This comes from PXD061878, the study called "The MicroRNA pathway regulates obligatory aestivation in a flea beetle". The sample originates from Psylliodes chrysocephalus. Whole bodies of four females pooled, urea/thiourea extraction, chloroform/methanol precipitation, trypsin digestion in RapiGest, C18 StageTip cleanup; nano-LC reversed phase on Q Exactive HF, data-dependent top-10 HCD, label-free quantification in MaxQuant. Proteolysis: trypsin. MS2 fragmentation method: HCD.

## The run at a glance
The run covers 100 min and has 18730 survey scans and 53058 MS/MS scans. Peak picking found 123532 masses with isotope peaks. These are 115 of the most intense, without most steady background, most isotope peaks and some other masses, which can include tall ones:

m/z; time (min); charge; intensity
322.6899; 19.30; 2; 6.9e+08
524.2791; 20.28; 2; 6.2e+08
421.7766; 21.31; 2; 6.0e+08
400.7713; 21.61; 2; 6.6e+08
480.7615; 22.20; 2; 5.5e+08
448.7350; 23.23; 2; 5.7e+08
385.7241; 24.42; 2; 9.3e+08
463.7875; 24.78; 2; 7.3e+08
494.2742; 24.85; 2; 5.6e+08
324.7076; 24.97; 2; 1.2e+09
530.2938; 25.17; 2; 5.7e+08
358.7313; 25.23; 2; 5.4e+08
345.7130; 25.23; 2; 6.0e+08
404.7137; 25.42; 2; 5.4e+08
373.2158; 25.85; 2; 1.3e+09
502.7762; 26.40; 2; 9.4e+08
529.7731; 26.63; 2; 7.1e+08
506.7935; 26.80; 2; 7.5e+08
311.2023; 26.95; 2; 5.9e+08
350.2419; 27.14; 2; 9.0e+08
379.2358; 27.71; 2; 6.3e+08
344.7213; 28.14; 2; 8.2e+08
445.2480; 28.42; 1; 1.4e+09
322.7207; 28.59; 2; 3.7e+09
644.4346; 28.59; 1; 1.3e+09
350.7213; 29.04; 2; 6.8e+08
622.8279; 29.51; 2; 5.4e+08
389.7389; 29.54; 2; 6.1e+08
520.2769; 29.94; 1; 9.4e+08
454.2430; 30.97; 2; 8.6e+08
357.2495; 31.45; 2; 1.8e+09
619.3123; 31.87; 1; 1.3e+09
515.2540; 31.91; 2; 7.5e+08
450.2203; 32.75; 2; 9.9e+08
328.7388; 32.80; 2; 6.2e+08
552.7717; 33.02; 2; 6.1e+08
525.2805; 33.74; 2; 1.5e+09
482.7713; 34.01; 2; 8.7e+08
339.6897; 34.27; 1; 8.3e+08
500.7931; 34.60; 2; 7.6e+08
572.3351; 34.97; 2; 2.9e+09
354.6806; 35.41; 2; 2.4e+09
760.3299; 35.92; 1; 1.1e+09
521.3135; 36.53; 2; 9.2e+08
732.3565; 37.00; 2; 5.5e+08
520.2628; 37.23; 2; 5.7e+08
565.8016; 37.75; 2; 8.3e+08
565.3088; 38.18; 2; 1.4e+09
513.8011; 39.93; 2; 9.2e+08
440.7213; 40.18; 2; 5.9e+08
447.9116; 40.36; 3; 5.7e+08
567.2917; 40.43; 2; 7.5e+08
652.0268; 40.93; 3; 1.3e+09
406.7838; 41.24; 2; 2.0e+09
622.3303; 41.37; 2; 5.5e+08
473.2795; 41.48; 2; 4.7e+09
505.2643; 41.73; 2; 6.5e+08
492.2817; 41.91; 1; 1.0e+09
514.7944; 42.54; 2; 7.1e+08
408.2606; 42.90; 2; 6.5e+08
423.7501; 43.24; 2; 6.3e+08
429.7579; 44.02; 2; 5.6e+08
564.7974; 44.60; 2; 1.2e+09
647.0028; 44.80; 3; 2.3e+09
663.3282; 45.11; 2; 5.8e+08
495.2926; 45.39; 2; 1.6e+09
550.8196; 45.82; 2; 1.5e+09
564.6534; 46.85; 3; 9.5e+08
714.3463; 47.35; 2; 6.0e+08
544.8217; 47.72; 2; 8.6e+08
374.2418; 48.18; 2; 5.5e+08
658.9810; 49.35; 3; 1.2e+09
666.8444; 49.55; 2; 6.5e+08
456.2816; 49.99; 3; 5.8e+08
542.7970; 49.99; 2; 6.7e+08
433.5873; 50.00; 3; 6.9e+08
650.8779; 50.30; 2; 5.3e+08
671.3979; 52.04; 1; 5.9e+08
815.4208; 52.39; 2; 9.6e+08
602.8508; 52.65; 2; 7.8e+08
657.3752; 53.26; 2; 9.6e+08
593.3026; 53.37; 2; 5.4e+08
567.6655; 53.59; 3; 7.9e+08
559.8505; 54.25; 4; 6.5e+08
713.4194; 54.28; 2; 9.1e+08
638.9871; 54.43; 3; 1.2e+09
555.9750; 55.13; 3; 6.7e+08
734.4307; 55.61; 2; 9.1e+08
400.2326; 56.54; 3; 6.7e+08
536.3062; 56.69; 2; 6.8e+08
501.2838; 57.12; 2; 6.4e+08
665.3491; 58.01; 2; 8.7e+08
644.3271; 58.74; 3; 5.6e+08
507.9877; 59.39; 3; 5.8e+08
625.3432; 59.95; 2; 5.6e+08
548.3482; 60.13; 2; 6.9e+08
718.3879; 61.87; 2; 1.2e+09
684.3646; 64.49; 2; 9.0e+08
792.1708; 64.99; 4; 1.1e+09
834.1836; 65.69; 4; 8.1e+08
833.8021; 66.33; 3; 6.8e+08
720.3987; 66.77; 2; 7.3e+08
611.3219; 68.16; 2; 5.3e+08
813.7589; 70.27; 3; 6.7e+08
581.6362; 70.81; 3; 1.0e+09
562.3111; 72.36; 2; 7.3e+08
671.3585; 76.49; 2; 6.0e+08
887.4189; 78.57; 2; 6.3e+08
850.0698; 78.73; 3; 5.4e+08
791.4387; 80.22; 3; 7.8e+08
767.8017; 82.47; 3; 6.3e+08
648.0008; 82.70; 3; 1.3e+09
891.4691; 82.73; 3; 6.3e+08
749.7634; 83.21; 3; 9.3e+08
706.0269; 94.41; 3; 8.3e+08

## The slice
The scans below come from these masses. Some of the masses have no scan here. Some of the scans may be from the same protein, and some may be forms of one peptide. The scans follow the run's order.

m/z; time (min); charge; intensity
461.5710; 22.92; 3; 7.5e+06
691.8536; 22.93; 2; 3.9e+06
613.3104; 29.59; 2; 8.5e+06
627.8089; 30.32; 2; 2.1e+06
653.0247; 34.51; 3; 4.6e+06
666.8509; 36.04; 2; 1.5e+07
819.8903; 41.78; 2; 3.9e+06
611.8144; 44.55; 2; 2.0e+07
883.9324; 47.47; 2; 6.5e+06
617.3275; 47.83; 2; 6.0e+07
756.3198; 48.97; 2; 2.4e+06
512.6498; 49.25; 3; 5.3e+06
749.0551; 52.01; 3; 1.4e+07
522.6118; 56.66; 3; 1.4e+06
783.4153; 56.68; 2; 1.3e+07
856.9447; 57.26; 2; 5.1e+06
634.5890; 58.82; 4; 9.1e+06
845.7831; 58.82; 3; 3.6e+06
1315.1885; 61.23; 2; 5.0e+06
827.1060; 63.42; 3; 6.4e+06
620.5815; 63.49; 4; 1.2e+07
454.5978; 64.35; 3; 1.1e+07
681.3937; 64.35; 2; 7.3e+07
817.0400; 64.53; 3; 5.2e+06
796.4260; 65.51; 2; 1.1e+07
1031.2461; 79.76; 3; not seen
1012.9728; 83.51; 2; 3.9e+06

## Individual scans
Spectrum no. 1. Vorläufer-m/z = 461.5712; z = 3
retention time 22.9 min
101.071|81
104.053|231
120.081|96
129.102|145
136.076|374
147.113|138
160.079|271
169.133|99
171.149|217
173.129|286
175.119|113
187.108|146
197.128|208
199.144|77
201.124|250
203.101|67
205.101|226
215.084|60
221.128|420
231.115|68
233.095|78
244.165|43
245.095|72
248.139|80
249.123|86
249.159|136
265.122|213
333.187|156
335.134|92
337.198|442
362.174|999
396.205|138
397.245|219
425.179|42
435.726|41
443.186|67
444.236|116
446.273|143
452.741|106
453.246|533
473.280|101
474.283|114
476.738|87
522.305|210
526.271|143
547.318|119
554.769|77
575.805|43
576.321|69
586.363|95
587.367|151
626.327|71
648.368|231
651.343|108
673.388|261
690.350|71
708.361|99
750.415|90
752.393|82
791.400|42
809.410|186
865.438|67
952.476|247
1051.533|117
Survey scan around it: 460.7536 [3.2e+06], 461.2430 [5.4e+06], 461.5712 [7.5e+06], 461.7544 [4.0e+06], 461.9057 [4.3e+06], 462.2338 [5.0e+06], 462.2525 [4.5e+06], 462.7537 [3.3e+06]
Annotation:
| m/z | ion |
|---|---|
| 147.113 | y_1 +K |
| 750.415 | y_6 |
| 865.438 | y_7 +D |
| 952.476 | y_8 +S |
| 476.738 | y_8(2+) |
| 1051.533 | y_9 +V |
| 526.271 | y_9(2+) |
| 575.805 | y_10(2+) +V |
| 626.327 | y_11(2+) +T |
| 233.095 | b_2 +MT |
| 129.102 | y_1-18 |
| 215.084 | b_2-18 |
| 205.101 | a_2 |
| 101.071 | immonium Q |
| 104.053 | immonium M |
| 120.081 | immonium F |
Match: MTVVSDAQEFKK (0.99)
Source protein: Cytosol aminopeptidase domain-containing protein (PSYICH_LOCUS10985, A0A9P0D4G5)
Probably mixed in: QFTTLTGR/2 at m/z 462.25, with y_1 175.119, y_3 333.187, y_4 446.273, y_5 547.318, y_6 648.368

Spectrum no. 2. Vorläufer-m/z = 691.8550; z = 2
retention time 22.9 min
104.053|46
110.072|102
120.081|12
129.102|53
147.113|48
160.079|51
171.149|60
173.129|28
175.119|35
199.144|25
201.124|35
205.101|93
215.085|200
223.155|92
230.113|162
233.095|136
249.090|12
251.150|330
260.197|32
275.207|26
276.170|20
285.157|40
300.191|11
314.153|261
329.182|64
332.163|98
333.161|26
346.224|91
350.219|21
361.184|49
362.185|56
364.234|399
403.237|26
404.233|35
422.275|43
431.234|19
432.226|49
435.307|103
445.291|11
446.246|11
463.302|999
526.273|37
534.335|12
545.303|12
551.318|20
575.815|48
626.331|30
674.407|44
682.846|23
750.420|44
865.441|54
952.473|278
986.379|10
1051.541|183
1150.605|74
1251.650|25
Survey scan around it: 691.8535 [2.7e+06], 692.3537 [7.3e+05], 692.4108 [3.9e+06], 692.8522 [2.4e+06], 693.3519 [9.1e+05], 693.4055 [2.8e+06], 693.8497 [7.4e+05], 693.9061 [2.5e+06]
The same neutral mass as scan 1, at another charge and at about the same time. The peaks in common include scan 1's b_2, y_1, y_6, y_7, y_8, y_9, y_9(2+) and y_11(2+).
Annotation:
| m/z | ion |
|---|---|
| 147.113 | y_1 +K |
| 275.207 | y_2 +K |
| 422.275 | y_3 +F |
| 551.318 | y_4 +E |
| 750.420 | y_6 +AQ |
| 865.441 | y_7 +D |
| 952.473 | y_8 +S |
| 1051.541 | y_9 +V |
| 526.273 | y_9(2+) |
| 1150.605 | y_10 +V |
| 1251.650 | y_11 +T |
| 626.331 | y_11(2+) |
| 233.095 | b_2 +MT |
| 332.163 | b_3 +V |
| 431.234 | b_4 +V |
| 129.102 | y_1-18 |
| 215.085 | b_2-18 |
| 314.153 | b_3-18 |
| 205.101 | a_2 |
| 403.237 | a_4 |
| 682.846 | parent-18(2+) |
| 300.191 | int TVV |
| 104.053 | immonium M |
| 120.081 | immonium F |
Match: MTVVSDAQEFKK (0.99)
Source protein: Cytosol aminopeptidase domain-containing protein (PSYICH_LOCUS10985, A0A9P0D4G5)

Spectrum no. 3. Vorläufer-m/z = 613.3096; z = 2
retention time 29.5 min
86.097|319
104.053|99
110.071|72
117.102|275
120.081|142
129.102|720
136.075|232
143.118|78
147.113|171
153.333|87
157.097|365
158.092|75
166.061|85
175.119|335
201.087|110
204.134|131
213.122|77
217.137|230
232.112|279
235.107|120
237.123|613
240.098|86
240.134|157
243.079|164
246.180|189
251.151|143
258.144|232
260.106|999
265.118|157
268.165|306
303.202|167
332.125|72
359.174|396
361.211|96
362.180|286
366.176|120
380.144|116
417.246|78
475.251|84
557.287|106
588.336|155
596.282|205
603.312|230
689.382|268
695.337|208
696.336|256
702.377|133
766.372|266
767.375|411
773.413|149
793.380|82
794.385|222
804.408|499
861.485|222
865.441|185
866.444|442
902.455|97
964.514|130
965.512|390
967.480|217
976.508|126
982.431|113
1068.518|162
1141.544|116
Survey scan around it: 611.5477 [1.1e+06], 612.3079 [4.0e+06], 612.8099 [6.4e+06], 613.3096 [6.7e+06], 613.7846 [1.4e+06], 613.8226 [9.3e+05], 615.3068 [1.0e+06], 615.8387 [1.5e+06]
Annotation:
| m/z | ion |
|---|---|
| 147.113 | y_1 +K |
| 246.180 | y_2 +V |
| 361.211 | y_3 +D |
| 588.336 | y_6 +GGI |
| 689.382 | y_7 +T |
| 804.408 | y_8 +D |
| 967.480 | y_9 +Y |
| 1068.518 | y_10 +T |
| 157.097 | b_2 +GV |
| 258.144 | b_3 +T |
| 240.134 | b_3-18 |
| 129.102 | a_2 |
| 380.144 | int TYD |
| 86.097 | immonium L/I |
| 136.075 | immonium Y |
Match: GVTYDTGGIDVK isolated at M+1 (0.99)
Source protein: Cytosol aminopeptidase domain-containing protein (PSYICH_LOCUS10985, A0A9P0D4G5)

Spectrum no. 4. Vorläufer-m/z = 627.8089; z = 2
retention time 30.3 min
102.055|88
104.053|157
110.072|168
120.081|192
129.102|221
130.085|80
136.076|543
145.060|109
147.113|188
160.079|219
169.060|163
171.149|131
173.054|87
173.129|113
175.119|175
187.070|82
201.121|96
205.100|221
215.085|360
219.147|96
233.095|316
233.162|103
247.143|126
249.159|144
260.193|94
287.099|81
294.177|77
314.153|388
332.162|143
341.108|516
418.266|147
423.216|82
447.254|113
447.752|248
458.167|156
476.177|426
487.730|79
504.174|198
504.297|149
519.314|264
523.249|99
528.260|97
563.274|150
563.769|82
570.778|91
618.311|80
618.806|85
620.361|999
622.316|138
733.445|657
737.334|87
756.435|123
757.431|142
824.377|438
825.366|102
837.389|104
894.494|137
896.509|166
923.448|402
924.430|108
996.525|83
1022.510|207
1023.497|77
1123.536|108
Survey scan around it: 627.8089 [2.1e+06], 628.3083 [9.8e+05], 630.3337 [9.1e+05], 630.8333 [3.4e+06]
Compared with scan 1, this peptide measures about 128.09 Da lighter. Shared peaks include scan 1's b_2 and y_1. Shifted by that mass: that scan's y_6 to 622.316 (y_5 here), y_7 to 737.334 (y_6 here), y_8 to 824.377 (y_7 here), y_9 to 923.448 (y_8 here).
Annotation:
| m/z | ion |
|---|---|
| 147.113 | y_1 +K |
| 294.177 | y_2 +F |
| 423.216 | y_3 +E |
| 622.316 | y_5 +AQ |
| 737.334 | y_6 +D |
| 824.377 | y_7 +S |
| 923.448 | y_8 +V |
| 1022.510 | y_9 +V |
| 1123.536 | y_10 +T |
| 233.095 | b_2 +MT |
| 332.162 | b_3 +V |
| 129.102 | y_1-18 |
| 130.085 | y_1-17 |
| 215.085 | b_2-18 |
| 314.153 | b_3-18 |
| 205.100 | a_2 |
| 618.806 | parent-18(2+) |
| 102.055 | immonium E |
| 104.053 | immonium M |
| 120.081 | immonium F |
Match: MTVVSDAQEFK (0.90)
Source protein: Cytosol aminopeptidase domain-containing protein (PSYICH_LOCUS10985, A0A9P0D4G5)

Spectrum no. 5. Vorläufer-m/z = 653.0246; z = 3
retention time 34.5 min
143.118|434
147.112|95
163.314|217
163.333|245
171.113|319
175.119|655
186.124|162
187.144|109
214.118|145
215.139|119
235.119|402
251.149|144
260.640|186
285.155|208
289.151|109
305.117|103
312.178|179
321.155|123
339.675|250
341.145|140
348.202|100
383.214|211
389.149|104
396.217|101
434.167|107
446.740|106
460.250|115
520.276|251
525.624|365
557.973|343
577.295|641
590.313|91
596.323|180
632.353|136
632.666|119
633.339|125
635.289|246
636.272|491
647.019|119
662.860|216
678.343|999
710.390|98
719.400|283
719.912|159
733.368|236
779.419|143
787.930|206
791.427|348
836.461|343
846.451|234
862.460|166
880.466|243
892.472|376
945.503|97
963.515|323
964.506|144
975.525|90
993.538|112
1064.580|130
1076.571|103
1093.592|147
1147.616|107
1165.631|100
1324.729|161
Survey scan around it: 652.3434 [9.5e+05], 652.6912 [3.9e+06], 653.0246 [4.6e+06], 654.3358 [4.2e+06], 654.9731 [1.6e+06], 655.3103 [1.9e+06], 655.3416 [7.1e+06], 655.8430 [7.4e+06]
Annotation:
| m/z | ion |
|---|---|
| 175.119 | y_1 +R |
| 312.178 | y_2 +H |
| 383.214 | y_3 +A |
| 520.276 | y_4 +H |
| 260.640 | y_4(2+) |
| 577.295 | y_5 +G |
| 289.151 | y_5(2+) |
| 678.343 | y_6 +T |
| 339.675 | y_6(2+) |
| 791.427 | y_7 +L |
| 396.217 | y_7(2+) |
| 892.472 | y_8 +T |
| 446.740 | y_8(2+) |
| 963.515 | y_9 +A |
| 662.860 | y_12(2+) +FTI |
| 719.400 | y_13(2+) +L |
| 787.930 | y_14(2+) +H |
| 836.461 | y_15(2+) +P |
| 557.973 | y_15(3+) |
| 171.113 | b_2 +AV |
| 285.155 | b_3 +N |
| 632.353 | b_6 +PHL |
| 779.419 | b_7 +F |
| 880.466 | b_8 +T |
| 1064.580 | b_10 +IA |
| 1165.631 | b_11 +T |
| 945.503 | y_9-18 |
| 862.460 | b_8-18 |
| 1147.616 | b_11-18 |
| 710.390 | b_14-17(2+) |
| 143.118 | a_2 |
| 647.019 | parent-17(3+) |
| 186.124 | int VN-28 |
| 187.144 | int TI-28 |
| 214.118 | int VN |
| 215.139 | int TI |
| 235.119 | int PH |
| 251.149 | int HL |
| 348.202 | int PHL |
| 596.323 | int PHLFT |
Match: AVNPHLFTIATLTGHAHR isolated at M+1 (0.99)
Source protein: Cytosol aminopeptidase domain-containing protein (PSYICH_LOCUS10985, A0A9P0D4G5)

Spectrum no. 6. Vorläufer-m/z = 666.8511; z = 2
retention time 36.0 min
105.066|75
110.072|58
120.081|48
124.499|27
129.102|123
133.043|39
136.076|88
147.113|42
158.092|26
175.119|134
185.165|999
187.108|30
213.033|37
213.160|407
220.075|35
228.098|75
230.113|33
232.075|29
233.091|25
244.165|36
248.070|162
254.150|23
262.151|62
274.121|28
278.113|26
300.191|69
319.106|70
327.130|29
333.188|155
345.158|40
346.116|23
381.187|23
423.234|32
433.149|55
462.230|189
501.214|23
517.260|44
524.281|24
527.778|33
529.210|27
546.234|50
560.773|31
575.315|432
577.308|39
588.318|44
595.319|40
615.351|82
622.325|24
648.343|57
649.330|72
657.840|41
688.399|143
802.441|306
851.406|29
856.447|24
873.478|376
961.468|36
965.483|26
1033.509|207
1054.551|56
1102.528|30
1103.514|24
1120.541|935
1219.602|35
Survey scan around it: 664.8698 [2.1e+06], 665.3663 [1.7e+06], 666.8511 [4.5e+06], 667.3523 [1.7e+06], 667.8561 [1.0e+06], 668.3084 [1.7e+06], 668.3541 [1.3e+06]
Annotation:
| m/z | ion |
|---|---|
| 175.119 | y_1 +R |
| 262.151 | y_2 +S |
| 333.188 | y_3 +A |
| 462.230 | y_4 +E |
| 575.315 | y_5 +L |
| 688.399 | y_6 +I |
| 802.441 | y_7 +N |
| 873.478 | y_8 +A |
| 1033.509 | y_9 +C[Carbamidomethyl] |
| 517.260 | y_9(2+) |
| 1120.541 | y_10 +S |
| 560.773 | y_10(2+) |
| 1219.602 | y_11 +V |
| 213.160 | b_2 +LV |
| 300.191 | b_3 +S |
| 158.092 | y_1-17 |
| 856.447 | y_8-17 |
| 1102.528 | y_10-18 |
| 1103.514 | y_10-17 |
| 185.165 | a_2 |
| 657.840 | parent-18(2+) |
| 187.108 | int VS |
| 220.075 | int SC[Carbamidomethyl]-28 |
| 232.075 | int C[Carbamidomethyl]A |
| 248.070 | int SC[Carbamidomethyl] |
| 319.106 | int SC[Carbamidomethyl]A |
| 346.116 | int C[Carbamidomethyl]AN |
| 433.149 | int SC[Carbamidomethyl]AN |
| 133.043 | immonium C(cam) |
Match: LVSC[Carbamidomethyl]ANILEASR (0.99)
Source protein: Cytosol aminopeptidase domain-containing protein (PSYICH_LOCUS10985, A0A9P0D4G5)

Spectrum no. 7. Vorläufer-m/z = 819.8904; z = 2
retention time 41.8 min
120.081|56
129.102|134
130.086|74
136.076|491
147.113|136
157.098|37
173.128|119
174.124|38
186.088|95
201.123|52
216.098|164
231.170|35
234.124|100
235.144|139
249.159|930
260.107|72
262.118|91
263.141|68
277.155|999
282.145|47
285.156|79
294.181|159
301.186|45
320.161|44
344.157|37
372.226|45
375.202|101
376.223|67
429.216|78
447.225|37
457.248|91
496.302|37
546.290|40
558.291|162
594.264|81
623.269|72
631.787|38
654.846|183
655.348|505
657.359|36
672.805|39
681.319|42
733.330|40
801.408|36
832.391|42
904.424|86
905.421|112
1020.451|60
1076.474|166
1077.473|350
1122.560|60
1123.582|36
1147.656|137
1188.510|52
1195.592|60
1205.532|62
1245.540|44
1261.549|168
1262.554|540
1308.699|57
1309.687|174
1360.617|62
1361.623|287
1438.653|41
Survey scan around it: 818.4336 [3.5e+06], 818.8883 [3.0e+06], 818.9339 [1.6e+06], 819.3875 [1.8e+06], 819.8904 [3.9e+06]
Annotation:
| m/z | ion |
|---|---|
| 147.113 | y_1 +K |
| 372.226 | y_4 +GPA |
| 733.330 | y_7 +MDN[Deamidated] |
| 832.391 | y_8 +V |
| 1438.653 | y_14 |
| 201.123 | b_2 +TV |
| 129.102 | y_1-18 |
| 130.086 | y_1-17 |
| 173.128 | a_2 |
| 136.076 | immonium Y |
Match: TVGEGYSIVMDN[Deamidated]GPAK (0.35) / anything else (0.65)
Source protein: Cytosol aminopeptidase domain-containing protein (PSYICH_LOCUS10985, A0A9P0D4G5), if the peptide is right

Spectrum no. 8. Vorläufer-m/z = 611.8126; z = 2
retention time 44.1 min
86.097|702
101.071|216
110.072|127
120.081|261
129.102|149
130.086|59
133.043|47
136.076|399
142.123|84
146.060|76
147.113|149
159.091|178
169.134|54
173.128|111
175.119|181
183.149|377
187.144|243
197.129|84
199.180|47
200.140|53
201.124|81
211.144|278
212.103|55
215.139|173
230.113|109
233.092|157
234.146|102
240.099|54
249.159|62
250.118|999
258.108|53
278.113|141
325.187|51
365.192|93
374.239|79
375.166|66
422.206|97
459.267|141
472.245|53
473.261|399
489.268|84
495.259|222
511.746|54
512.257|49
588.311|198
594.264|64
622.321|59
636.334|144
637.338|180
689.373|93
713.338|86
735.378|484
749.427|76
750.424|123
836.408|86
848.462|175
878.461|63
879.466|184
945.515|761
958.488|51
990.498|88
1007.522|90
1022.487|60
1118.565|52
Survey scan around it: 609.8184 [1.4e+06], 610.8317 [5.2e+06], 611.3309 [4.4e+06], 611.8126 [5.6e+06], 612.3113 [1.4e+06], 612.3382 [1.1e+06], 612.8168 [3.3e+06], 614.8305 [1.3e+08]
Annotation:
| m/z | ion |
|---|---|
| 175.119 | y_1 +R |
| 459.267 | y_4 +AVN |
| 588.311 | y_5 +E |
| 735.378 | y_6 +F |
| 848.462 | y_7 +L |
| 945.515 | y_8 +P |
| 473.261 | y_8(2+) |
| 278.113 | b_2 +NY |
| 375.166 | b_3 +P |
| 250.118 | a_2 |
| 183.149 | int PL-28 |
| 211.144 | int PL |
| 86.097 | immonium L/I |
| 120.081 | immonium F |
| 136.076 | immonium Y |
Match: NYPLFEAVNR (0.99)
Source protein: Cytosol aminopeptidase domain-containing protein (PSYICH_LOCUS10985, A0A9P0D4G5)

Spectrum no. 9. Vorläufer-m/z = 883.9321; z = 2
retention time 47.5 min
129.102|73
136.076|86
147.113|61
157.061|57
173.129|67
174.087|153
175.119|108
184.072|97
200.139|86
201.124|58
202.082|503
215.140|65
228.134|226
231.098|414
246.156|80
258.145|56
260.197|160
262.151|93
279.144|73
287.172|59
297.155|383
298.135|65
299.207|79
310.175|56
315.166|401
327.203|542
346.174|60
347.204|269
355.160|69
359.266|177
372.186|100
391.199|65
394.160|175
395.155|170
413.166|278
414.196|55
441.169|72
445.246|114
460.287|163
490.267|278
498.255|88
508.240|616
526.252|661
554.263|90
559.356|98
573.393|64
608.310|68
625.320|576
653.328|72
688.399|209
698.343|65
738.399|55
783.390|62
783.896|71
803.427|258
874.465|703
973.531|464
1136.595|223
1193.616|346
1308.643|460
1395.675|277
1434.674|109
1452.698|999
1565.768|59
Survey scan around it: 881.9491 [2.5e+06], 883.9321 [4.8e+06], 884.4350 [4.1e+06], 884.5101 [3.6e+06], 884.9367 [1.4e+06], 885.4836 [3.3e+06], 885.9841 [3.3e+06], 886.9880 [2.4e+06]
Annotation:
| m/z | ion |
|---|---|
| 175.119 | y_1 +R |
| 246.156 | y_2 +A |
| 347.204 | y_3 +T |
| 460.287 | y_4 +I |
| 559.356 | y_5 +V |
| 688.399 | y_6 +E |
| 803.427 | y_7 +D |
| 874.465 | y_8 +A |
| 973.531 | y_9 +V |
| 1136.595 | y_10 +Y |
| 1193.616 | y_11 +G |
| 1308.643 | y_12 +N[Deamidated] |
| 1395.675 | y_13 +S |
| 698.343 | y_13(2+) |
| 1452.698 | y_14 +G |
| 1565.768 | y_15 +I |
| 783.390 | y_15(2+) |
| 202.082 | b_2 +NS |
| 315.166 | b_3 +I |
| 372.186 | b_4 +G |
| 1434.674 | y_14-18 |
| 184.072 | b_2-18 |
| 297.155 | b_3-18 |
| 355.160 | b_4-17 |
| 174.087 | a_2 |
| 287.172 | a_3 |
| 173.129 | int SI-28 |
| 201.124 | int SI |
| 215.140 | int IT |
| 258.145 | int SIG |
| 391.199 | int GYVA |
| 136.076 | immonium Y |
| 783.896 | y_15(2+) M+1 |
Match: NSIGSN[Deamidated]GYVADEVITAR (0.99)
Source protein: Cytosol aminopeptidase domain-containing protein (PSYICH_LOCUS10985, A0A9P0D4G5)

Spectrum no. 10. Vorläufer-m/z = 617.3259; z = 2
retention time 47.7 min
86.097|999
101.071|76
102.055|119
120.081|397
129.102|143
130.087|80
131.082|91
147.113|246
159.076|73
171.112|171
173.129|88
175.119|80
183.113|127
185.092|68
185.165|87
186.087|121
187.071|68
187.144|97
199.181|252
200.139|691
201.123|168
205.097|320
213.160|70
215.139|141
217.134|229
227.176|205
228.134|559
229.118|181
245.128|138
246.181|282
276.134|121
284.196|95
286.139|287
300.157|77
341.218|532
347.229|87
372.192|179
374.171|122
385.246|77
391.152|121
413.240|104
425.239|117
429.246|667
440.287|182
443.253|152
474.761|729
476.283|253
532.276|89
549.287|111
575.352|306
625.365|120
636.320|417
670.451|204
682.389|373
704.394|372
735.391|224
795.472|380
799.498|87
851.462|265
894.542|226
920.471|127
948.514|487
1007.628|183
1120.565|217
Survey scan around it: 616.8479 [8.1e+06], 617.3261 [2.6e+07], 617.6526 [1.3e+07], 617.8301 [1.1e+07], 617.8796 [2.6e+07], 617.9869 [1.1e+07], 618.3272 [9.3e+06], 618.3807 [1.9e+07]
Annotation:
| m/z | ion |
|---|---|
| 175.119 | y_1 +R |
| 476.283 | y_4 +STI |
| 575.352 | y_5 +V |
| 704.394 | y_6 +E |
| 851.462 | y_7 +F |
| 948.514 | y_8 +P |
| 474.761 | y_8(2+) |
| 532.276 | y_9(2+) +D |
| 1120.565 | y_10 +G |
| 171.112 | b_2 +IG |
| 286.139 | b_3 +D |
| 374.171 | int PFE |
| 86.097 | immonium L/I |
| 102.055 | immonium E |
| 120.081 | immonium F |
Match: IGDPFEVSTIR (0.99)
Source protein: Cytosol aminopeptidase domain-containing protein (PSYICH_LOCUS10985, A0A9P0D4G5)

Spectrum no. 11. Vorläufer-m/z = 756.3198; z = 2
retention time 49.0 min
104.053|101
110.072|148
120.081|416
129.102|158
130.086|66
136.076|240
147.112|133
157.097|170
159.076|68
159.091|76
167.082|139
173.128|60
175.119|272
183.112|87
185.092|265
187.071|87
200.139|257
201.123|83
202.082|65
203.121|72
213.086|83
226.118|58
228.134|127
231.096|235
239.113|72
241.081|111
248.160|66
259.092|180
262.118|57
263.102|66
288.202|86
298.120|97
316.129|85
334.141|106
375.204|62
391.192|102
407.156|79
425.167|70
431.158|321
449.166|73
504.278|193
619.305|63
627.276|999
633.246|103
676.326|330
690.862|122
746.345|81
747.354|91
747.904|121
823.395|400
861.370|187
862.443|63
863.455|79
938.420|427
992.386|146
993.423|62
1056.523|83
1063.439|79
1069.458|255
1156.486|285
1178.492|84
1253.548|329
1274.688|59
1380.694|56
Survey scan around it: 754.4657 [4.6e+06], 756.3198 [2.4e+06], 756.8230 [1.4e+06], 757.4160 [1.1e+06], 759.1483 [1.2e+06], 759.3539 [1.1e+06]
Annotation:
| m/z | ion |
|---|---|
| 175.119 | y_1 +R |
| 391.192 | y_3 +TD |
| 504.278 | y_4 +I |
| 619.305 | y_5 +D |
| 676.326 | y_6 +G |
| 823.395 | y_7 +F |
| 938.420 | y_8 +D |
| 1069.458 | y_9 +M |
| 1156.486 | y_10 +S |
| 1253.548 | y_11 +P |
| 627.276 | y_11(2+) |
| 259.092 | b_2 +EE |
| 241.081 | b_2-18 |
| 425.167 | b_4-18 |
| 231.096 | a_2 |
| 157.097 | int PS-28 |
| 167.082 | int PS-18 |
| 185.092 | int PS |
| 263.102 | int DF |
| 431.158 | int PSMD |
| 104.053 | immonium M |
| 120.081 | immonium F |
Match: EEPSMDFGDITDR (0.99)
Source protein: 4Fe-4S ferredoxin-type domain-containing protein (PSYICH_LOCUS15311, A0A9P0DAB7)

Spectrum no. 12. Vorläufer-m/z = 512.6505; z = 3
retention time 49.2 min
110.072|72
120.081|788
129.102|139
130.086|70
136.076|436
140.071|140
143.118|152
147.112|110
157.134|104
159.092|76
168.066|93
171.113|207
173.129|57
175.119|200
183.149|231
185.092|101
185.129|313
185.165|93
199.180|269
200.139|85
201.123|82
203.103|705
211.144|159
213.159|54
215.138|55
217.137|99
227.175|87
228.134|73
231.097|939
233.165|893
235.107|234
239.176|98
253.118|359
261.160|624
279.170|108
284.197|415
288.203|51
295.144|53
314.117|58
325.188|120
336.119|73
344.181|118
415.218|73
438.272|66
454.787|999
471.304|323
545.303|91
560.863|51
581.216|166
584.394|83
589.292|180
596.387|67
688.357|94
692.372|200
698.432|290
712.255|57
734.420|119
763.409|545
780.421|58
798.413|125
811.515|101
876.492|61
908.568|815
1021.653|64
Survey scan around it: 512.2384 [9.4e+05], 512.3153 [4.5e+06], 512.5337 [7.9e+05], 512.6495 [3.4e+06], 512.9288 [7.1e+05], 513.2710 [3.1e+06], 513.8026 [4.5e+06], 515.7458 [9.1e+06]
Annotation:
| m/z | ion |
|---|---|
| 175.119 | y_1 +R |
| 471.304 | y_4 +PAK |
| 584.394 | y_5 +L |
| 698.432 | y_6 +N |
| 811.515 | y_7 +I |
| 908.568 | y_8 +P |
| 454.787 | y_8(2+) |
| 1021.653 | y_9 +L |
| 560.863 | y_10(2+) +V |
| 596.387 | y_11(2+) +A |
| 231.097 | b_2 +TE |
| 344.181 | b_3 +I |
| 415.218 | b_4 +A |
| 203.103 | a_2 |
| 284.197 | int IAV |
| 325.188 | int PIN |
| 438.272 | int LPIN |
Match: TEIAVLPINLPAKR isolated at M+1 (0.99)
Source protein: Cytosol aminopeptidase domain-containing protein (PSYICH_LOCUS10985, A0A9P0D4G5)

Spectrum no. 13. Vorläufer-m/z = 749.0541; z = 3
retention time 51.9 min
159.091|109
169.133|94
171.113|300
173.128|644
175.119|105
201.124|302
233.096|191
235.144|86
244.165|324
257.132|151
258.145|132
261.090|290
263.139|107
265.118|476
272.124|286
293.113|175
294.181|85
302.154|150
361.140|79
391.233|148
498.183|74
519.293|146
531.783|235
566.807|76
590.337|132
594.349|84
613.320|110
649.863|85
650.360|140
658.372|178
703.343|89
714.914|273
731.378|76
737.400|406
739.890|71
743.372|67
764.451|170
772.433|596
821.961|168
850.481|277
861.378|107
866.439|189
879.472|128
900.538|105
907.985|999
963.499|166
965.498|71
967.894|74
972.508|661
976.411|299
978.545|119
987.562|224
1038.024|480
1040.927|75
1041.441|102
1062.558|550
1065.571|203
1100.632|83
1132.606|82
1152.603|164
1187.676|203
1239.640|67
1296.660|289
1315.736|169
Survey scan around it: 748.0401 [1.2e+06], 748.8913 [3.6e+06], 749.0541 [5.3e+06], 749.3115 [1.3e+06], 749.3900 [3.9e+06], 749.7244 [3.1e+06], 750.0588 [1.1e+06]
Annotation:
| m/z | ion |
|---|---|
| 175.119 | y_1 +R |
| 772.433 | y_7 |
| 987.562 | y_9 +SK |
| 1187.676 | y_11 +SL |
| 1315.736 | y_12 +Q |
| 658.372 | y_12(2+) |
| 714.914 | y_13(2+) +I |
| 764.451 | y_14(2+) +V |
| 821.961 | y_15(2+) +D |
| 879.472 | y_16(2+) +D |
| 907.985 | y_17(2+) +G |
| 972.508 | y_18(2+) +E |
| 1038.024 | y_19(2+) +M |
| 171.113 | b_2 +GI |
| 302.154 | b_3 +M |
| 649.863 | y_12-17(2+) |
| 963.499 | y_18-18(2+) |
| 173.128 | int SL-28 |
| 201.124 | int SL |
| 233.096 | int ME-28 |
| 261.090 | int ME |
Match: GIMEGDDVIQSLSKPSVQVSR (0.99)
Source protein: Cytosol aminopeptidase domain-containing protein (PSYICH_LOCUS10985, A0A9P0D4G5)

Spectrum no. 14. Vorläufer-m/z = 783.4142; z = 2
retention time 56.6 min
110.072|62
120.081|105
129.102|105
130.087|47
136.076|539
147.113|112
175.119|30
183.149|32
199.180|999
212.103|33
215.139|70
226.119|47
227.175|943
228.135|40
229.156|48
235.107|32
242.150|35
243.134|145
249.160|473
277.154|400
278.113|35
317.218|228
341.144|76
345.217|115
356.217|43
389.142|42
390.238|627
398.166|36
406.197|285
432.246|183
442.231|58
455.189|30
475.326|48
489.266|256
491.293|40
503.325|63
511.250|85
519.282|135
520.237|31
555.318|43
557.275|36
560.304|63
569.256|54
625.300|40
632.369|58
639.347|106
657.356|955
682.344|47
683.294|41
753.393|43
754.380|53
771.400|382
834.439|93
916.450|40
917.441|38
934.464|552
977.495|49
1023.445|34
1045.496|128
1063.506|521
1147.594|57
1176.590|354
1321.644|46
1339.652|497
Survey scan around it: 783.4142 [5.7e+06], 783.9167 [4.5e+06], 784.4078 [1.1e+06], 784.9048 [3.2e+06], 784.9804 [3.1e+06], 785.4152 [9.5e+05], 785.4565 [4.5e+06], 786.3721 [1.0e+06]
Annotation:
| m/z | ion |
|---|---|
| 147.113 | y_1 +K |
| 317.218 | y_3 +GI |
| 432.246 | y_4 +N[Deamidated] |
| 489.266 | y_5 +G |
| 560.304 | y_6 +A |
| 657.356 | y_7 +P |
| 771.400 | y_8 +N |
| 934.464 | y_9 +Y |
| 1063.506 | y_10 +E |
| 1176.590 | y_11 +L |
| 1339.652 | y_12 +Y |
| 227.175 | b_2 +II |
| 390.238 | b_3 +Y |
| 503.325 | b_4 +L |
| 632.369 | b_5 +E |
| 129.102 | y_1-18 |
| 130.087 | y_1-17 |
| 754.380 | y_8-17 |
| 917.441 | y_9-17 |
| 1045.496 | y_10-18 |
| 1321.644 | y_12-18 |
| 199.180 | a_2 |
| 475.326 | a_4 |
| 212.103 | int NP |
| 215.139 | int LE-28 |
| 226.119 | int PAG |
| 243.134 | int LE |
| 249.160 | int IY-28 |
| 277.154 | int IY |
| 278.113 | int YN |
| 341.144 | int PAGN[Deamidated] |
| 398.166 | int PAGN[Deamidated]G |
| 406.197 | int YLE |
| 511.250 | int PAGN[Deamidated]GI |
| 519.282 | int IYLE |
| 520.237 | int LEYN |
| 569.256 | int YLEY |
| 136.076 | immonium Y |
Match: IIYLEYNPAGN[Deamidated]GIK (0.99)
Source protein: Cytosol aminopeptidase domain-containing protein (PSYICH_LOCUS10985, A0A9P0D4G5)

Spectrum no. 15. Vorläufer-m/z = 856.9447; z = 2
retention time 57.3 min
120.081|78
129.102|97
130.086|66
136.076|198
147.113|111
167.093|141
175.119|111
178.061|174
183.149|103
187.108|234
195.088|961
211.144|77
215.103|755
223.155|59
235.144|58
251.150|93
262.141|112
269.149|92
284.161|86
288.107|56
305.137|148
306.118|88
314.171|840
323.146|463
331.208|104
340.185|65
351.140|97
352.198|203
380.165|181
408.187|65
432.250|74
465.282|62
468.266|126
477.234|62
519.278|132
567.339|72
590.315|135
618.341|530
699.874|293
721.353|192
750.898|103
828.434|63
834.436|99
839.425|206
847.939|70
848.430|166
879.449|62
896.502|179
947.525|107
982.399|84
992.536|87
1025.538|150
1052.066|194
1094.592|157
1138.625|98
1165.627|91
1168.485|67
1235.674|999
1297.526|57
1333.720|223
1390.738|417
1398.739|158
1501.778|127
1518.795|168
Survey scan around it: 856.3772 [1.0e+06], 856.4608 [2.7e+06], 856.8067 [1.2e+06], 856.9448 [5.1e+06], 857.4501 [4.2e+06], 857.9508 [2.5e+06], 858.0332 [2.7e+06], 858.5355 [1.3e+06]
Annotation:
| m/z | ion |
|---|---|
| 147.113 | y_1 +K |
| 262.141 | y_2 +D |
| 432.250 | y_4 +GL |
| 519.278 | y_5 +S |
| 590.315 | y_6 +A |
| 721.353 | y_7 +M |
| 834.436 | y_8 +I |
| 947.525 | y_9 +L |
| 1094.592 | y_10 +F |
| 1165.627 | y_11 +A |
| 1333.720 | y_13 +PA |
| 1390.738 | y_14 +G |
| 1518.795 | y_15 +Q |
| 828.434 | y_16(2+) +H |
| 195.088 | b_2 +GH |
| 323.146 | b_3 +Q |
| 380.165 | b_4 +G |
| 879.449 | b_9 |
| 992.536 | b_10 +I |
| 129.102 | y_1-18 |
| 130.086 | y_1-17 |
| 1501.778 | y_15-17 |
| 750.898 | y_15-18(2+) |
| 305.137 | b_3-18 |
| 306.118 | b_3-17 |
| 167.093 | a_2 |
| 847.939 | parent-18(2+) |
| 848.430 | parent-17(2+) |
| 120.081 | immonium F |
Match: GHQGPAAFLIMASGLDK (0.99)
Source protein: Cytosol aminopeptidase domain-containing protein (PSYICH_LOCUS10985, A0A9P0D4G5)
Probably mixed in: DVVYPLESELVHGVR/2 at m/z 856.46, with y_1 175.119, b_2 215.103, b_3 314.171, y_3 331.208, y_4 468.266, b_4 477.234, y_5 567.339, y_9 1025.538, y_10 1138.625, y_11 1235.674, y_12 1398.739

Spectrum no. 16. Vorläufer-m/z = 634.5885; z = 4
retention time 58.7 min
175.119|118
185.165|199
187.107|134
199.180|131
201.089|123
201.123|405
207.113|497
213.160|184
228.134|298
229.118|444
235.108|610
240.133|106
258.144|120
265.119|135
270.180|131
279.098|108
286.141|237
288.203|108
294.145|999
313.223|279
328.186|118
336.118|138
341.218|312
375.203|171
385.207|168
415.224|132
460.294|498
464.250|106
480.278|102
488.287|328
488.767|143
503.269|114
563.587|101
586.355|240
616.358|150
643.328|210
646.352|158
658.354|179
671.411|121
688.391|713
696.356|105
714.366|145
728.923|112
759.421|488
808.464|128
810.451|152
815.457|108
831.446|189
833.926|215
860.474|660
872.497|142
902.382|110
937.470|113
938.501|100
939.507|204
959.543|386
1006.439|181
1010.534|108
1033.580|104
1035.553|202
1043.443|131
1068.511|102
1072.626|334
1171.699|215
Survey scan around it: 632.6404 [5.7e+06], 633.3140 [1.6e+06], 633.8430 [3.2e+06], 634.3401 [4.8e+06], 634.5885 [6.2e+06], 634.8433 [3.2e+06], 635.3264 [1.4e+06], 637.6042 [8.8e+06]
Annotation:
| m/z | ion |
|---|---|
| 688.391 | y_6 |
| 759.421 | y_7 +A |
| 860.474 | y_8 +T |
| 959.543 | y_9 +V |
| 480.278 | y_9(2+) |
| 1072.626 | y_10 +L |
| 1171.699 | y_11 +V |
| 586.355 | y_11(2+) |
| 671.411 | y_13(2+) +GI |
| 728.923 | y_14(2+) +D |
| 810.451 | y_15(2+) +Y |
| 229.118 | b_2 +VE |
| 328.186 | b_3 +V |
| 415.224 | b_4 +S |
| 643.328 | b_6 +ID |
| 714.366 | b_7 +A |
| 696.356 | b_7-18 |
| 201.123 | a_2 |
| 270.180 | int GIV |
| 286.141 | int DGI |
| 336.118 | int YDG |
| 385.207 | int DGIV |
Match: VEVSIDAAEYDGIVLVTAPGHHLK isolated at M+2 (0.99)
Source protein: Cytosol aminopeptidase domain-containing protein (PSYICH_LOCUS10985, A0A9P0D4G5)

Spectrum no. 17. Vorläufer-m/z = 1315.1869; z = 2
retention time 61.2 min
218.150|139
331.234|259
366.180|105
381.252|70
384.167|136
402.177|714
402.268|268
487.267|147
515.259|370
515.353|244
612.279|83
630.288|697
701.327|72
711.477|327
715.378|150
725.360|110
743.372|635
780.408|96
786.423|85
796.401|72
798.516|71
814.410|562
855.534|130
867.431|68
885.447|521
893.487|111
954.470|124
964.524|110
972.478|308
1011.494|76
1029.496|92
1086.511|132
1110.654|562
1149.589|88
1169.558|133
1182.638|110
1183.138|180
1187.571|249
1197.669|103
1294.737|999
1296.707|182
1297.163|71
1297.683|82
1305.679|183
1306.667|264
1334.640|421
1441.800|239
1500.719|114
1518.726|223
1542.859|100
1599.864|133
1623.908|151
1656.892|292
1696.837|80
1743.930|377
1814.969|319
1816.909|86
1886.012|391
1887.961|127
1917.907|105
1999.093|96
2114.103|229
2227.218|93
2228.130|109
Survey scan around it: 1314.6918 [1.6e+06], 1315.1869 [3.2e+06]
Annotation:
| m/z | ion |
|---|---|
| 218.150 | y_2 +AK |
| 331.234 | y_3 +L |
| 402.268 | y_4 +A |
| 515.353 | y_5 +L |
| 711.477 | y_7 +PV |
| 798.516 | y_8 +S |
| 855.534 | y_9 +G |
| 1110.654 | y_12 +PGT |
| 1197.669 | y_13 +S |
| 1294.737 | y_14 +P |
| 1441.800 | y_15 +F |
| 1542.859 | y_16 +T |
| 1599.864 | y_17 +G |
| 1656.892 | y_18 +G |
| 1743.930 | y_19 +S |
| 1814.969 | y_20 +A |
| 1886.012 | y_21 +A |
| 1999.093 | y_22 +I |
| 2114.103 | y_23 +D |
| 2227.218 | y_24 +I |
| 1182.638 | y_25(2+) +H |
| 402.177 | b_3 +YTH |
| 515.259 | b_4 +I |
| 630.288 | b_5 +D |
| 743.372 | b_6 +I |
| 814.410 | b_7 +A |
| 885.447 | b_8 +A |
| 972.478 | b_9 +S |
| 1029.496 | b_10 +G |
| 1086.511 | b_11 +G |
| 1187.571 | b_12 +T |
| 1334.640 | b_13 +F |
| 1518.726 | b_15 +PS |
| 1917.907 | b_20 |
| 1149.589 | b_24(2+) |
| 384.167 | b_3-18 |
| 612.279 | b_5-18 |
| 725.360 | b_6-18 |
| 796.401 | b_7-18 |
| 867.431 | b_8-18 |
| 954.470 | b_9-18 |
| 1011.494 | b_10-18 |
| 1169.558 | b_12-18 |
| 1500.719 | b_15-18 |
| 487.267 | a_4 |
| 715.378 | a_6 |
| 1305.679 | parent-18(2+) |
| 366.180 | int HID |
| 381.252 | int PVLA |
| 1183.138 | y_25(2+) M+1 |
Match: YTHIDIAASGGTFPSPGTGSPVLALAK isolated at M+1 (0.99)
Source protein: Cytosol aminopeptidase domain-containing protein (PSYICH_LOCUS10985, A0A9P0D4G5)

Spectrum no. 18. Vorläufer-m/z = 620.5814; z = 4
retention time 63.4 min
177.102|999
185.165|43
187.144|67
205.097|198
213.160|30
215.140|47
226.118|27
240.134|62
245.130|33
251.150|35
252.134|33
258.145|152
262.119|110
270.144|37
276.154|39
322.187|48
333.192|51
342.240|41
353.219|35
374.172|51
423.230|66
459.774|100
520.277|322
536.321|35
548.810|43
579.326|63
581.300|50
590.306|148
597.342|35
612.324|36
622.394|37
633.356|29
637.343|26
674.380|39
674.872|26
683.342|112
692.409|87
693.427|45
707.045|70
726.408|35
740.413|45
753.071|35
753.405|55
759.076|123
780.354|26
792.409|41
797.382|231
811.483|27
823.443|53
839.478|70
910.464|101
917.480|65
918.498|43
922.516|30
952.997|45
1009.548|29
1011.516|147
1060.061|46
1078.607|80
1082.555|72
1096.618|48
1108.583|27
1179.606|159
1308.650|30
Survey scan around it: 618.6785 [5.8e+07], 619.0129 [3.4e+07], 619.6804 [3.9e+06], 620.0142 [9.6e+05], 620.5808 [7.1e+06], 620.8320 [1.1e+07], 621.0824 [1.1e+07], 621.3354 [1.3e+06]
Annotation:
| m/z | ion |
|---|---|
| 276.154 | y_2 +EK |
| 520.277 | y_4 +PF |
| 683.342 | y_5 +Y |
| 797.382 | y_6 +N |
| 910.464 | y_7 +I |
| 1011.516 | y_8 +T |
| 1082.555 | y_9 +A |
| 1179.606 | y_10 +P |
| 590.306 | y_10(2+) |
| 1308.650 | y_11 +E |
| 792.409 | y_13(2+) +FK |
| 917.480 | y_15(2+) +HI |
| 952.997 | y_16(2+) +A |
| 1009.548 | y_17(2+) +L |
| 1060.061 | y_18(2+) +T |
| 707.045 | y_18(3+) |
| 759.076 | y_20(3+) +GV |
| 205.097 | b_2 +GF |
| 262.119 | b_3 +G |
| 258.145 | y_2-18 |
| 780.354 | y_6-17 |
| 581.300 | y_10-18(2+) |
| 177.102 | a_2 |
| 187.144 | int TL-28 |
| 215.140 | int TL |
| 245.130 | int PF |
| 251.150 | int HI |
| 252.134 | int PAT-18 |
| 270.144 | int PAT |
| 322.187 | int LAH |
| 374.172 | int PFE |
Match: GFGVTLAHIFKEPATINYPFEK (0.99)
Source protein: 4Fe-4S ferredoxin-type domain-containing protein (PSYICH_LOCUS15311, A0A9P0DAB7)

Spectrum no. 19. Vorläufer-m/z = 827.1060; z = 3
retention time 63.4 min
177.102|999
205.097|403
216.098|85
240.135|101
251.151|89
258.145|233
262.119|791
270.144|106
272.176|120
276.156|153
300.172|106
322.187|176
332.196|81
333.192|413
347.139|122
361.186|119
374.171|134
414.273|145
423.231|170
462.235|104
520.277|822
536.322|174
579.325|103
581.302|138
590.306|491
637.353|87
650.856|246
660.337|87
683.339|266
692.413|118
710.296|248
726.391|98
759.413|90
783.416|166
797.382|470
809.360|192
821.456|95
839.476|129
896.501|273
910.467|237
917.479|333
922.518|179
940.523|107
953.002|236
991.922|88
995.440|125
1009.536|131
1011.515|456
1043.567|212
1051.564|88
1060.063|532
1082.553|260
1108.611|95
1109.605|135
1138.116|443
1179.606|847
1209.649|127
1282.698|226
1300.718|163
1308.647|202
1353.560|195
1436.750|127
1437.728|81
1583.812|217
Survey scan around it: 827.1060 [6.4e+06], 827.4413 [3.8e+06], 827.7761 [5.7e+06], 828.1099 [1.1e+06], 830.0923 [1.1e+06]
The same neutral mass as scan 18, at another charge and at about the same time. The peaks in common include that scan's y_9, y_10, y_10(2+), y_11, y_15(2+), y_16(2+), y_17(2+) and y_18(2+).
Annotation:
| m/z | ion |
|---|---|
| 276.156 | y_2 +EK |
| 520.277 | y_4 +PF |
| 683.339 | y_5 +Y |
| 797.382 | y_6 +N |
| 910.467 | y_7 +I |
| 1011.515 | y_8 +T |
| 1082.553 | y_9 +A |
| 1179.606 | y_10 +P |
| 590.306 | y_10(2+) |
| 1308.647 | y_11 +E |
| 1436.750 | y_12 +K |
| 1583.812 | y_13 +F |
| 917.479 | y_15(2+) +HI |
| 953.002 | y_16(2+) +A |
| 1009.536 | y_17(2+) +L |
| 1060.063 | y_18(2+) +T |
| 1109.605 | y_19(2+) +V |
| 1138.116 | y_20(2+) +G |
| 205.097 | b_2 +GF |
| 262.119 | b_3 +G |
| 361.186 | b_4 +V |
| 462.235 | b_5 +T |
| 783.416 | b_8 +LAH |
| 896.501 | b_9 +I |
| 1043.567 | b_10 +F |
| 650.856 | b_12(2+) +KE |
| 258.145 | y_2-18 |
| 581.302 | y_10-18(2+) |
| 1282.698 | b_12-18 |
| 726.391 | b_14-17(2+) |
| 177.102 | a_2 |
| 333.192 | a_4 |
| 251.151 | int HI |
| 270.144 | int PAT |
| 322.187 | int LAH |
| 374.171 | int PFE |
| 660.337 | int PATINY |
Match: GFGVTLAHIFKEPATINYPFEK (0.99)
Source protein: 4Fe-4S ferredoxin-type domain-containing protein (PSYICH_LOCUS15311, A0A9P0DAB7)

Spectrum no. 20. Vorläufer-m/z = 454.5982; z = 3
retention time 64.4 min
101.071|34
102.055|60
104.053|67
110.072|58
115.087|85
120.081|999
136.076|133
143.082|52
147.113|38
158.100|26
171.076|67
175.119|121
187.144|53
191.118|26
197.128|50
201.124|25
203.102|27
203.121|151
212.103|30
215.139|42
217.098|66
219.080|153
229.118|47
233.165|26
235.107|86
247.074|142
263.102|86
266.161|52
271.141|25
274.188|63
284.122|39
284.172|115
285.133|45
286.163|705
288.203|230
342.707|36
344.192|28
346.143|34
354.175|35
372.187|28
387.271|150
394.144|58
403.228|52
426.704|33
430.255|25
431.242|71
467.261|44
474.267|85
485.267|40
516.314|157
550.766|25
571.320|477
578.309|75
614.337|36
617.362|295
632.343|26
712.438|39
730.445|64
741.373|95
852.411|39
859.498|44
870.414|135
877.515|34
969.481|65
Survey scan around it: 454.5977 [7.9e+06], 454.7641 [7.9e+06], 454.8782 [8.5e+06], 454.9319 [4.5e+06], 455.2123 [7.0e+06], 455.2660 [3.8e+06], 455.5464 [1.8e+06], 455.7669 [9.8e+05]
Annotation:
| m/z | ion |
|---|---|
| 175.119 | y_1 +R |
| 274.188 | y_2 +V |
| 387.271 | y_3 +L |
| 516.314 | y_4 +E |
| 617.362 | y_5 +T |
| 730.445 | y_6 +L |
| 877.515 | y_7 +F |
| 143.082 | b_2 +AA |
| 271.141 | b_3 +Q |
| 372.187 | b_4 +T |
| 485.267 | b_5 +L |
| 632.343 | b_6 +F |
| 712.438 | y_6-18 |
| 859.498 | y_7-18 |
| 430.255 | y_7-18(2+) |
| 354.175 | b_4-18 |
| 467.261 | b_5-18 |
| 115.087 | a_2 |
| 344.192 | a_4 |
| 101.071 | immonium Q |
| 102.055 | immonium E |
| 120.081 | immonium F |
Match: AAQTLFLTELVR (0.99)
Source protein: 4Fe-4S ferredoxin-type domain-containing protein (PSYICH_LOCUS15311, A0A9P0DAB7)

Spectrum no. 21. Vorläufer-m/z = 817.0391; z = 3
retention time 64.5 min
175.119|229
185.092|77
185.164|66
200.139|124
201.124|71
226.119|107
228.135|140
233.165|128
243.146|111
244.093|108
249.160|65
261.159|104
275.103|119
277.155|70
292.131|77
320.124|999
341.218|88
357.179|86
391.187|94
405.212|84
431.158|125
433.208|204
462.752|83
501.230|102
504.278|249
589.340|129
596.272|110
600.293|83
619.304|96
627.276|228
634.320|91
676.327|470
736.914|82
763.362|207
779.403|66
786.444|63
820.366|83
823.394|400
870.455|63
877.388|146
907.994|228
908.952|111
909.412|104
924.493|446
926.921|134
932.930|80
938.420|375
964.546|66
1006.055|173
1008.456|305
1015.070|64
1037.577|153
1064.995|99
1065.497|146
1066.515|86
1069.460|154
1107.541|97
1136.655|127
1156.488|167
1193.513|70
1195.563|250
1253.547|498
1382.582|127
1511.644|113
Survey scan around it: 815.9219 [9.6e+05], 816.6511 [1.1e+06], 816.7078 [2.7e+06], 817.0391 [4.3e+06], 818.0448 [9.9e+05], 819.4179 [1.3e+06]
Annotation:
| m/z | ion |
|---|---|
| 175.119 | y_1 +R |
| 504.278 | y_4 +ITD |
| 619.304 | y_5 +D |
| 676.327 | y_6 +G |
| 823.394 | y_7 +F |
| 938.420 | y_8 +D |
| 1069.460 | y_9 +M |
| 1156.488 | y_10 +S |
| 1253.547 | y_11 +P |
| 627.276 | y_11(2+) |
| 1382.582 | y_12 +E |
| 1511.644 | y_13 +E |
| 820.366 | y_14(2+) +K |
| 877.388 | y_15(2+) +N |
| 926.921 | y_16(2+) +V |
| 1008.456 | y_17(2+) +Y |
| 1064.995 | y_18(2+) +I |
| 320.124 | b_3 +DGF |
| 433.208 | b_4 +I |
| 596.272 | b_5 +Y |
| 1066.515 | b_9 |
| 1195.563 | b_10 +E |
| 292.131 | a_3 |
| 405.212 | a_4 |
| 185.092 | int PS |
| 233.165 | int FI-28 |
| 243.146 | int NK |
| 249.160 | int IY-28 |
| 261.159 | int FI |
| 277.155 | int IY |
| 431.158 | int PSMD |
| 501.230 | int NKEE |
| 1065.497 | y_18(2+) M+1 |
Match: DGFIYVNKEEPSMDFGDITDR isolated at M+1 (0.99)
Source protein: 4Fe-4S ferredoxin-type domain-containing protein (PSYICH_LOCUS15311, A0A9P0DAB7)

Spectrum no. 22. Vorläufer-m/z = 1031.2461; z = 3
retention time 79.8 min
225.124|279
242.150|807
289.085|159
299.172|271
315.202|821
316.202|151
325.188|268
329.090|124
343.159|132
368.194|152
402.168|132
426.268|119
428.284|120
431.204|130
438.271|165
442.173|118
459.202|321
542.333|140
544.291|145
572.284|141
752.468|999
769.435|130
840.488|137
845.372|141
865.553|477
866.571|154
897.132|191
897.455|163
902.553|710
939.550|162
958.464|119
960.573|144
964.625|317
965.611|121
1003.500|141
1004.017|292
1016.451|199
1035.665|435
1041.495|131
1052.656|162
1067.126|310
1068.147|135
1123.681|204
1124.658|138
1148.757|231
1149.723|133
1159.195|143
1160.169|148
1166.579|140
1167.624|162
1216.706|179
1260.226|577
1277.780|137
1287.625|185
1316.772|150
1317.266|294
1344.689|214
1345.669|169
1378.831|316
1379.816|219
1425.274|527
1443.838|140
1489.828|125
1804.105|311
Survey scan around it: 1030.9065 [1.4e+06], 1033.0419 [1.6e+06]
Annotation:
| m/z | ion |
|---|---|
| 315.202 | y_3 +PAK |
| 428.284 | y_4 +L |
| 542.333 | y_5 +N |
| 752.468 | y_7 +PI |
| 865.553 | y_8 +L |
| 964.625 | y_9 +V |
| 1035.665 | y_10 +A |
| 1148.757 | y_11 +I |
| 1277.780 | y_12 +E |
| 1378.831 | y_13 +T |
| 1804.105 | y_17 |
| 902.553 | y_17(2+) |
| 1067.126 | y_20(2+) +TLD |
| 1123.681 | y_21(2+) +L |
| 1159.195 | y_22(2+) +A |
| 1216.706 | y_23(2+) +D |
| 1260.226 | y_24(2+) +S |
| 1316.772 | y_25(2+) +I |
| 1425.274 | y_27(2+) +GC[Carbamidomethyl] |
| 242.150 | b_2 +LQ |
| 299.172 | b_3 +G |
| 459.202 | b_4 +C[Carbamidomethyl] |
| 572.284 | b_5 +I |
| 845.372 | b_8 +SDA |
| 958.464 | b_9 +L |
| 1287.625 | b_12 +TLD |
| 225.124 | b_2-17 |
| 442.173 | b_4-17 |
| 1041.495 | b_10-18 |
| 544.291 | a_5 |
| 325.188 | int PIN |
| 438.271 | int LPIN |
| 1317.266 | y_25(2+) M+1 |
Match: LQGC[Carbamidomethyl]ISDALTLDPSLKTEIAVLPINLPAK isolated at M+1 (0.99)
Source protein: Cytosol aminopeptidase domain-containing protein (PSYICH_LOCUS10985, A0A9P0D4G5)

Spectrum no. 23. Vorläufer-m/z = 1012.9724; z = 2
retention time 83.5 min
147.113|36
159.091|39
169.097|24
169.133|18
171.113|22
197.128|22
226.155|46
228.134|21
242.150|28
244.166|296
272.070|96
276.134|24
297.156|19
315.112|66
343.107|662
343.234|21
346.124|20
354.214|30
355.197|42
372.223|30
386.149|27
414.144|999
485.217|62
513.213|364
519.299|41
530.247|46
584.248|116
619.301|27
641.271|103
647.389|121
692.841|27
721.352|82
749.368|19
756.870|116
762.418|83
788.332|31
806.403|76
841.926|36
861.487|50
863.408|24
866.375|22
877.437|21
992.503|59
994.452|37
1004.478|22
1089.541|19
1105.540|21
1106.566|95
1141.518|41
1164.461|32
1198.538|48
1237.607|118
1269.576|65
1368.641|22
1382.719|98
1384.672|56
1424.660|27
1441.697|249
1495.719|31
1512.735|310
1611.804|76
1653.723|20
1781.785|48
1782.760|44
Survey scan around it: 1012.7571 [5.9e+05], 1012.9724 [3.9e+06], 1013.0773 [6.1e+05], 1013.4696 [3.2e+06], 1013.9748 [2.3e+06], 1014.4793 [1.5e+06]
Annotation:
| m/z | ion |
|---|---|
| 147.113 | y_1 +K |
| 244.166 | y_2 +P |
| 372.223 | y_3 +Q |
| 647.389 | y_5 +KF |
| 762.418 | y_6 +D |
| 861.487 | y_7 +V |
| 1106.566 | y_9 +NM |
| 1237.607 | y_10 +M |
| 619.301 | y_10(2+) |
| 1384.672 | y_11 +F |
| 692.841 | y_11(2+) |
| 1441.697 | y_12 +G |
| 721.352 | y_12(2+) |
| 1512.735 | y_13 +A |
| 756.870 | y_13(2+) |
| 1611.804 | y_14 +V |
| 806.403 | y_14(2+) |
| 841.926 | y_15(2+) +A |
| 877.437 | y_16(2+) +A |
| 272.070 | b_3 +C[Pyro-carbamidomethyl]GA |
| 343.107 | b_4 +A |
| 414.144 | b_5 +A |
| 513.213 | b_6 +V |
| 584.248 | b_7 +A |
| 641.271 | b_8 +G |
| 1164.461 | b_12 |
| 1653.723 | b_16 |
| 1781.785 | b_17 +Q |
| 226.155 | y_2-18 |
| 354.214 | y_3-18 |
| 355.197 | y_3-17 |
| 1089.541 | y_9-17 |
| 1424.660 | y_12-17 |
| 1495.719 | y_13-17 |
| 315.112 | a_4 |
| 386.149 | a_5 |
| 485.217 | a_6 |
| 171.113 | int AV |
| 228.134 | int VAG |
| 242.150 | int AAV |
| 276.134 | int FQ |
Match: C[Pyro-carbamidomethyl]GAAAVAGFMNMVDKFQPK (0.70) / anything else (0.30)
Source protein: Cytosol aminopeptidase domain-containing protein (PSYICH_LOCUS10985, A0A9P0D4G5), if the peptide is right

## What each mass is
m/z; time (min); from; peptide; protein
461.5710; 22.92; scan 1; MTVVSDAQEFKK; Cytosol aminopeptidase domain-containing protein (A0A9P0D4G5)
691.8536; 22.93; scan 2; MTVVSDAQEFKK; Cytosol aminopeptidase domain-containing protein (A0A9P0D4G5)
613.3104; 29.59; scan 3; GVTYDTGGIDVK isolated at M+1; Cytosol aminopeptidase domain-containing protein (A0A9P0D4G5)
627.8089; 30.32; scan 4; MTVVSDAQEFK; Cytosol aminopeptidase domain-containing protein (A0A9P0D4G5)
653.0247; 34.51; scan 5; AVNPHLFTIATLTGHAHR isolated at M+1; Cytosol aminopeptidase domain-containing protein (A0A9P0D4G5)
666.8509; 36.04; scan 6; LVSC[Carbamidomethyl]ANILEASR; Cytosol aminopeptidase domain-containing protein (A0A9P0D4G5)
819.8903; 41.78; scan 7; TVGEGYSIVMDN[Deamidated]GPAK (only a guess); Cytosol aminopeptidase domain-containing protein (A0A9P0D4G5), if the peptide is right
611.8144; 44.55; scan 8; NYPLFEAVNR; Cytosol aminopeptidase domain-containing protein (A0A9P0D4G5)
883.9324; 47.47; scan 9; NSIGSN[Deamidated]GYVADEVITAR; Cytosol aminopeptidase domain-containing protein (A0A9P0D4G5)
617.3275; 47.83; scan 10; IGDPFEVSTIR; Cytosol aminopeptidase domain-containing protein (A0A9P0D4G5)
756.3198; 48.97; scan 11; EEPSMDFGDITDR; 4Fe-4S ferredoxin-type domain-containing protein (A0A9P0DAB7)
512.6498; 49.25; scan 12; TEIAVLPINLPAKR isolated at M+1; Cytosol aminopeptidase domain-containing protein (A0A9P0D4G5)
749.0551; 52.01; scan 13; GIMEGDDVIQSLSKPSVQVSR; Cytosol aminopeptidase domain-containing protein (A0A9P0D4G5)
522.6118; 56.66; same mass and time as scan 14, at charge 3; IIYLEYNPAGN[Deamidated]GIK; Cytosol aminopeptidase domain-containing protein (A0A9P0D4G5)
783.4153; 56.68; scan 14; IIYLEYNPAGN[Deamidated]GIK; Cytosol aminopeptidase domain-containing protein (A0A9P0D4G5)
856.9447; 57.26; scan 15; GHQGPAAFLIMASGLDK; Cytosol aminopeptidase domain-containing protein (A0A9P0D4G5)
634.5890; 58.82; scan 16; VEVSIDAAEYDGIVLVTAPGHHLK isolated at M+2; Cytosol aminopeptidase domain-containing protein (A0A9P0D4G5)
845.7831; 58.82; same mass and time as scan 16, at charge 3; VEVSIDAAEYDGIVLVTAPGHHLK isolated at M+2; Cytosol aminopeptidase domain-containing protein (A0A9P0D4G5)
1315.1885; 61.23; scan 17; YTHIDIAASGGTFPSPGTGSPVLALAK isolated at M+1; Cytosol aminopeptidase domain-containing protein (A0A9P0D4G5)
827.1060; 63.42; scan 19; GFGVTLAHIFKEPATINYPFEK; 4Fe-4S ferredoxin-type domain-containing protein (A0A9P0DAB7)
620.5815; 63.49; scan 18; GFGVTLAHIFKEPATINYPFEK; 4Fe-4S ferredoxin-type domain-containing protein (A0A9P0DAB7)
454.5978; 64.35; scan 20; AAQTLFLTELVR; 4Fe-4S ferredoxin-type domain-containing protein (A0A9P0DAB7)
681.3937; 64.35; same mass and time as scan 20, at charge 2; AAQTLFLTELVR; 4Fe-4S ferredoxin-type domain-containing protein (A0A9P0DAB7)
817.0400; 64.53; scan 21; DGFIYVNKEEPSMDFGDITDR isolated at M+1; 4Fe-4S ferredoxin-type domain-containing protein (A0A9P0DAB7)
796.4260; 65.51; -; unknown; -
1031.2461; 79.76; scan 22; LQGC[Carbamidomethyl]ISDALTLDPSLKTEIAVLPINLPAK isolated at M+1; Cytosol aminopeptidase domain-containing protein (A0A9P0D4G5)
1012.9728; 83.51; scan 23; C[Pyro-carbamidomethyl]GAAAVAGFMNMVDKFQPK (uncertain); Cytosol aminopeptidase domain-containing protein (A0A9P0D4G5), if the peptide is right

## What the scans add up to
- Scans 1, 2, 3, 4, 5, 6, 8, 9, 10, 12, 13, 14, 15, 16, 17 and 22: 15 peptides of Cytosol aminopeptidase domain-containing protein (PSYICH_LOCUS10985, A0A9P0D4G5). These scans cover residues 83-106, 110-139, 235-246, 280-301, 313-326, 335-346, 390-406, 438-455, 486-496, 505-542 and 553-579 of its 583 residues. Scans 7 and 23 may belong here too.
- Scans 11, 18, 19, 20 and 21: 4 peptides of 4Fe-4S ferredoxin-type domain-containing protein (PSYICH_LOCUS15311, A0A9P0DAB7). These scans cover residues 37-91 of its 213 residues.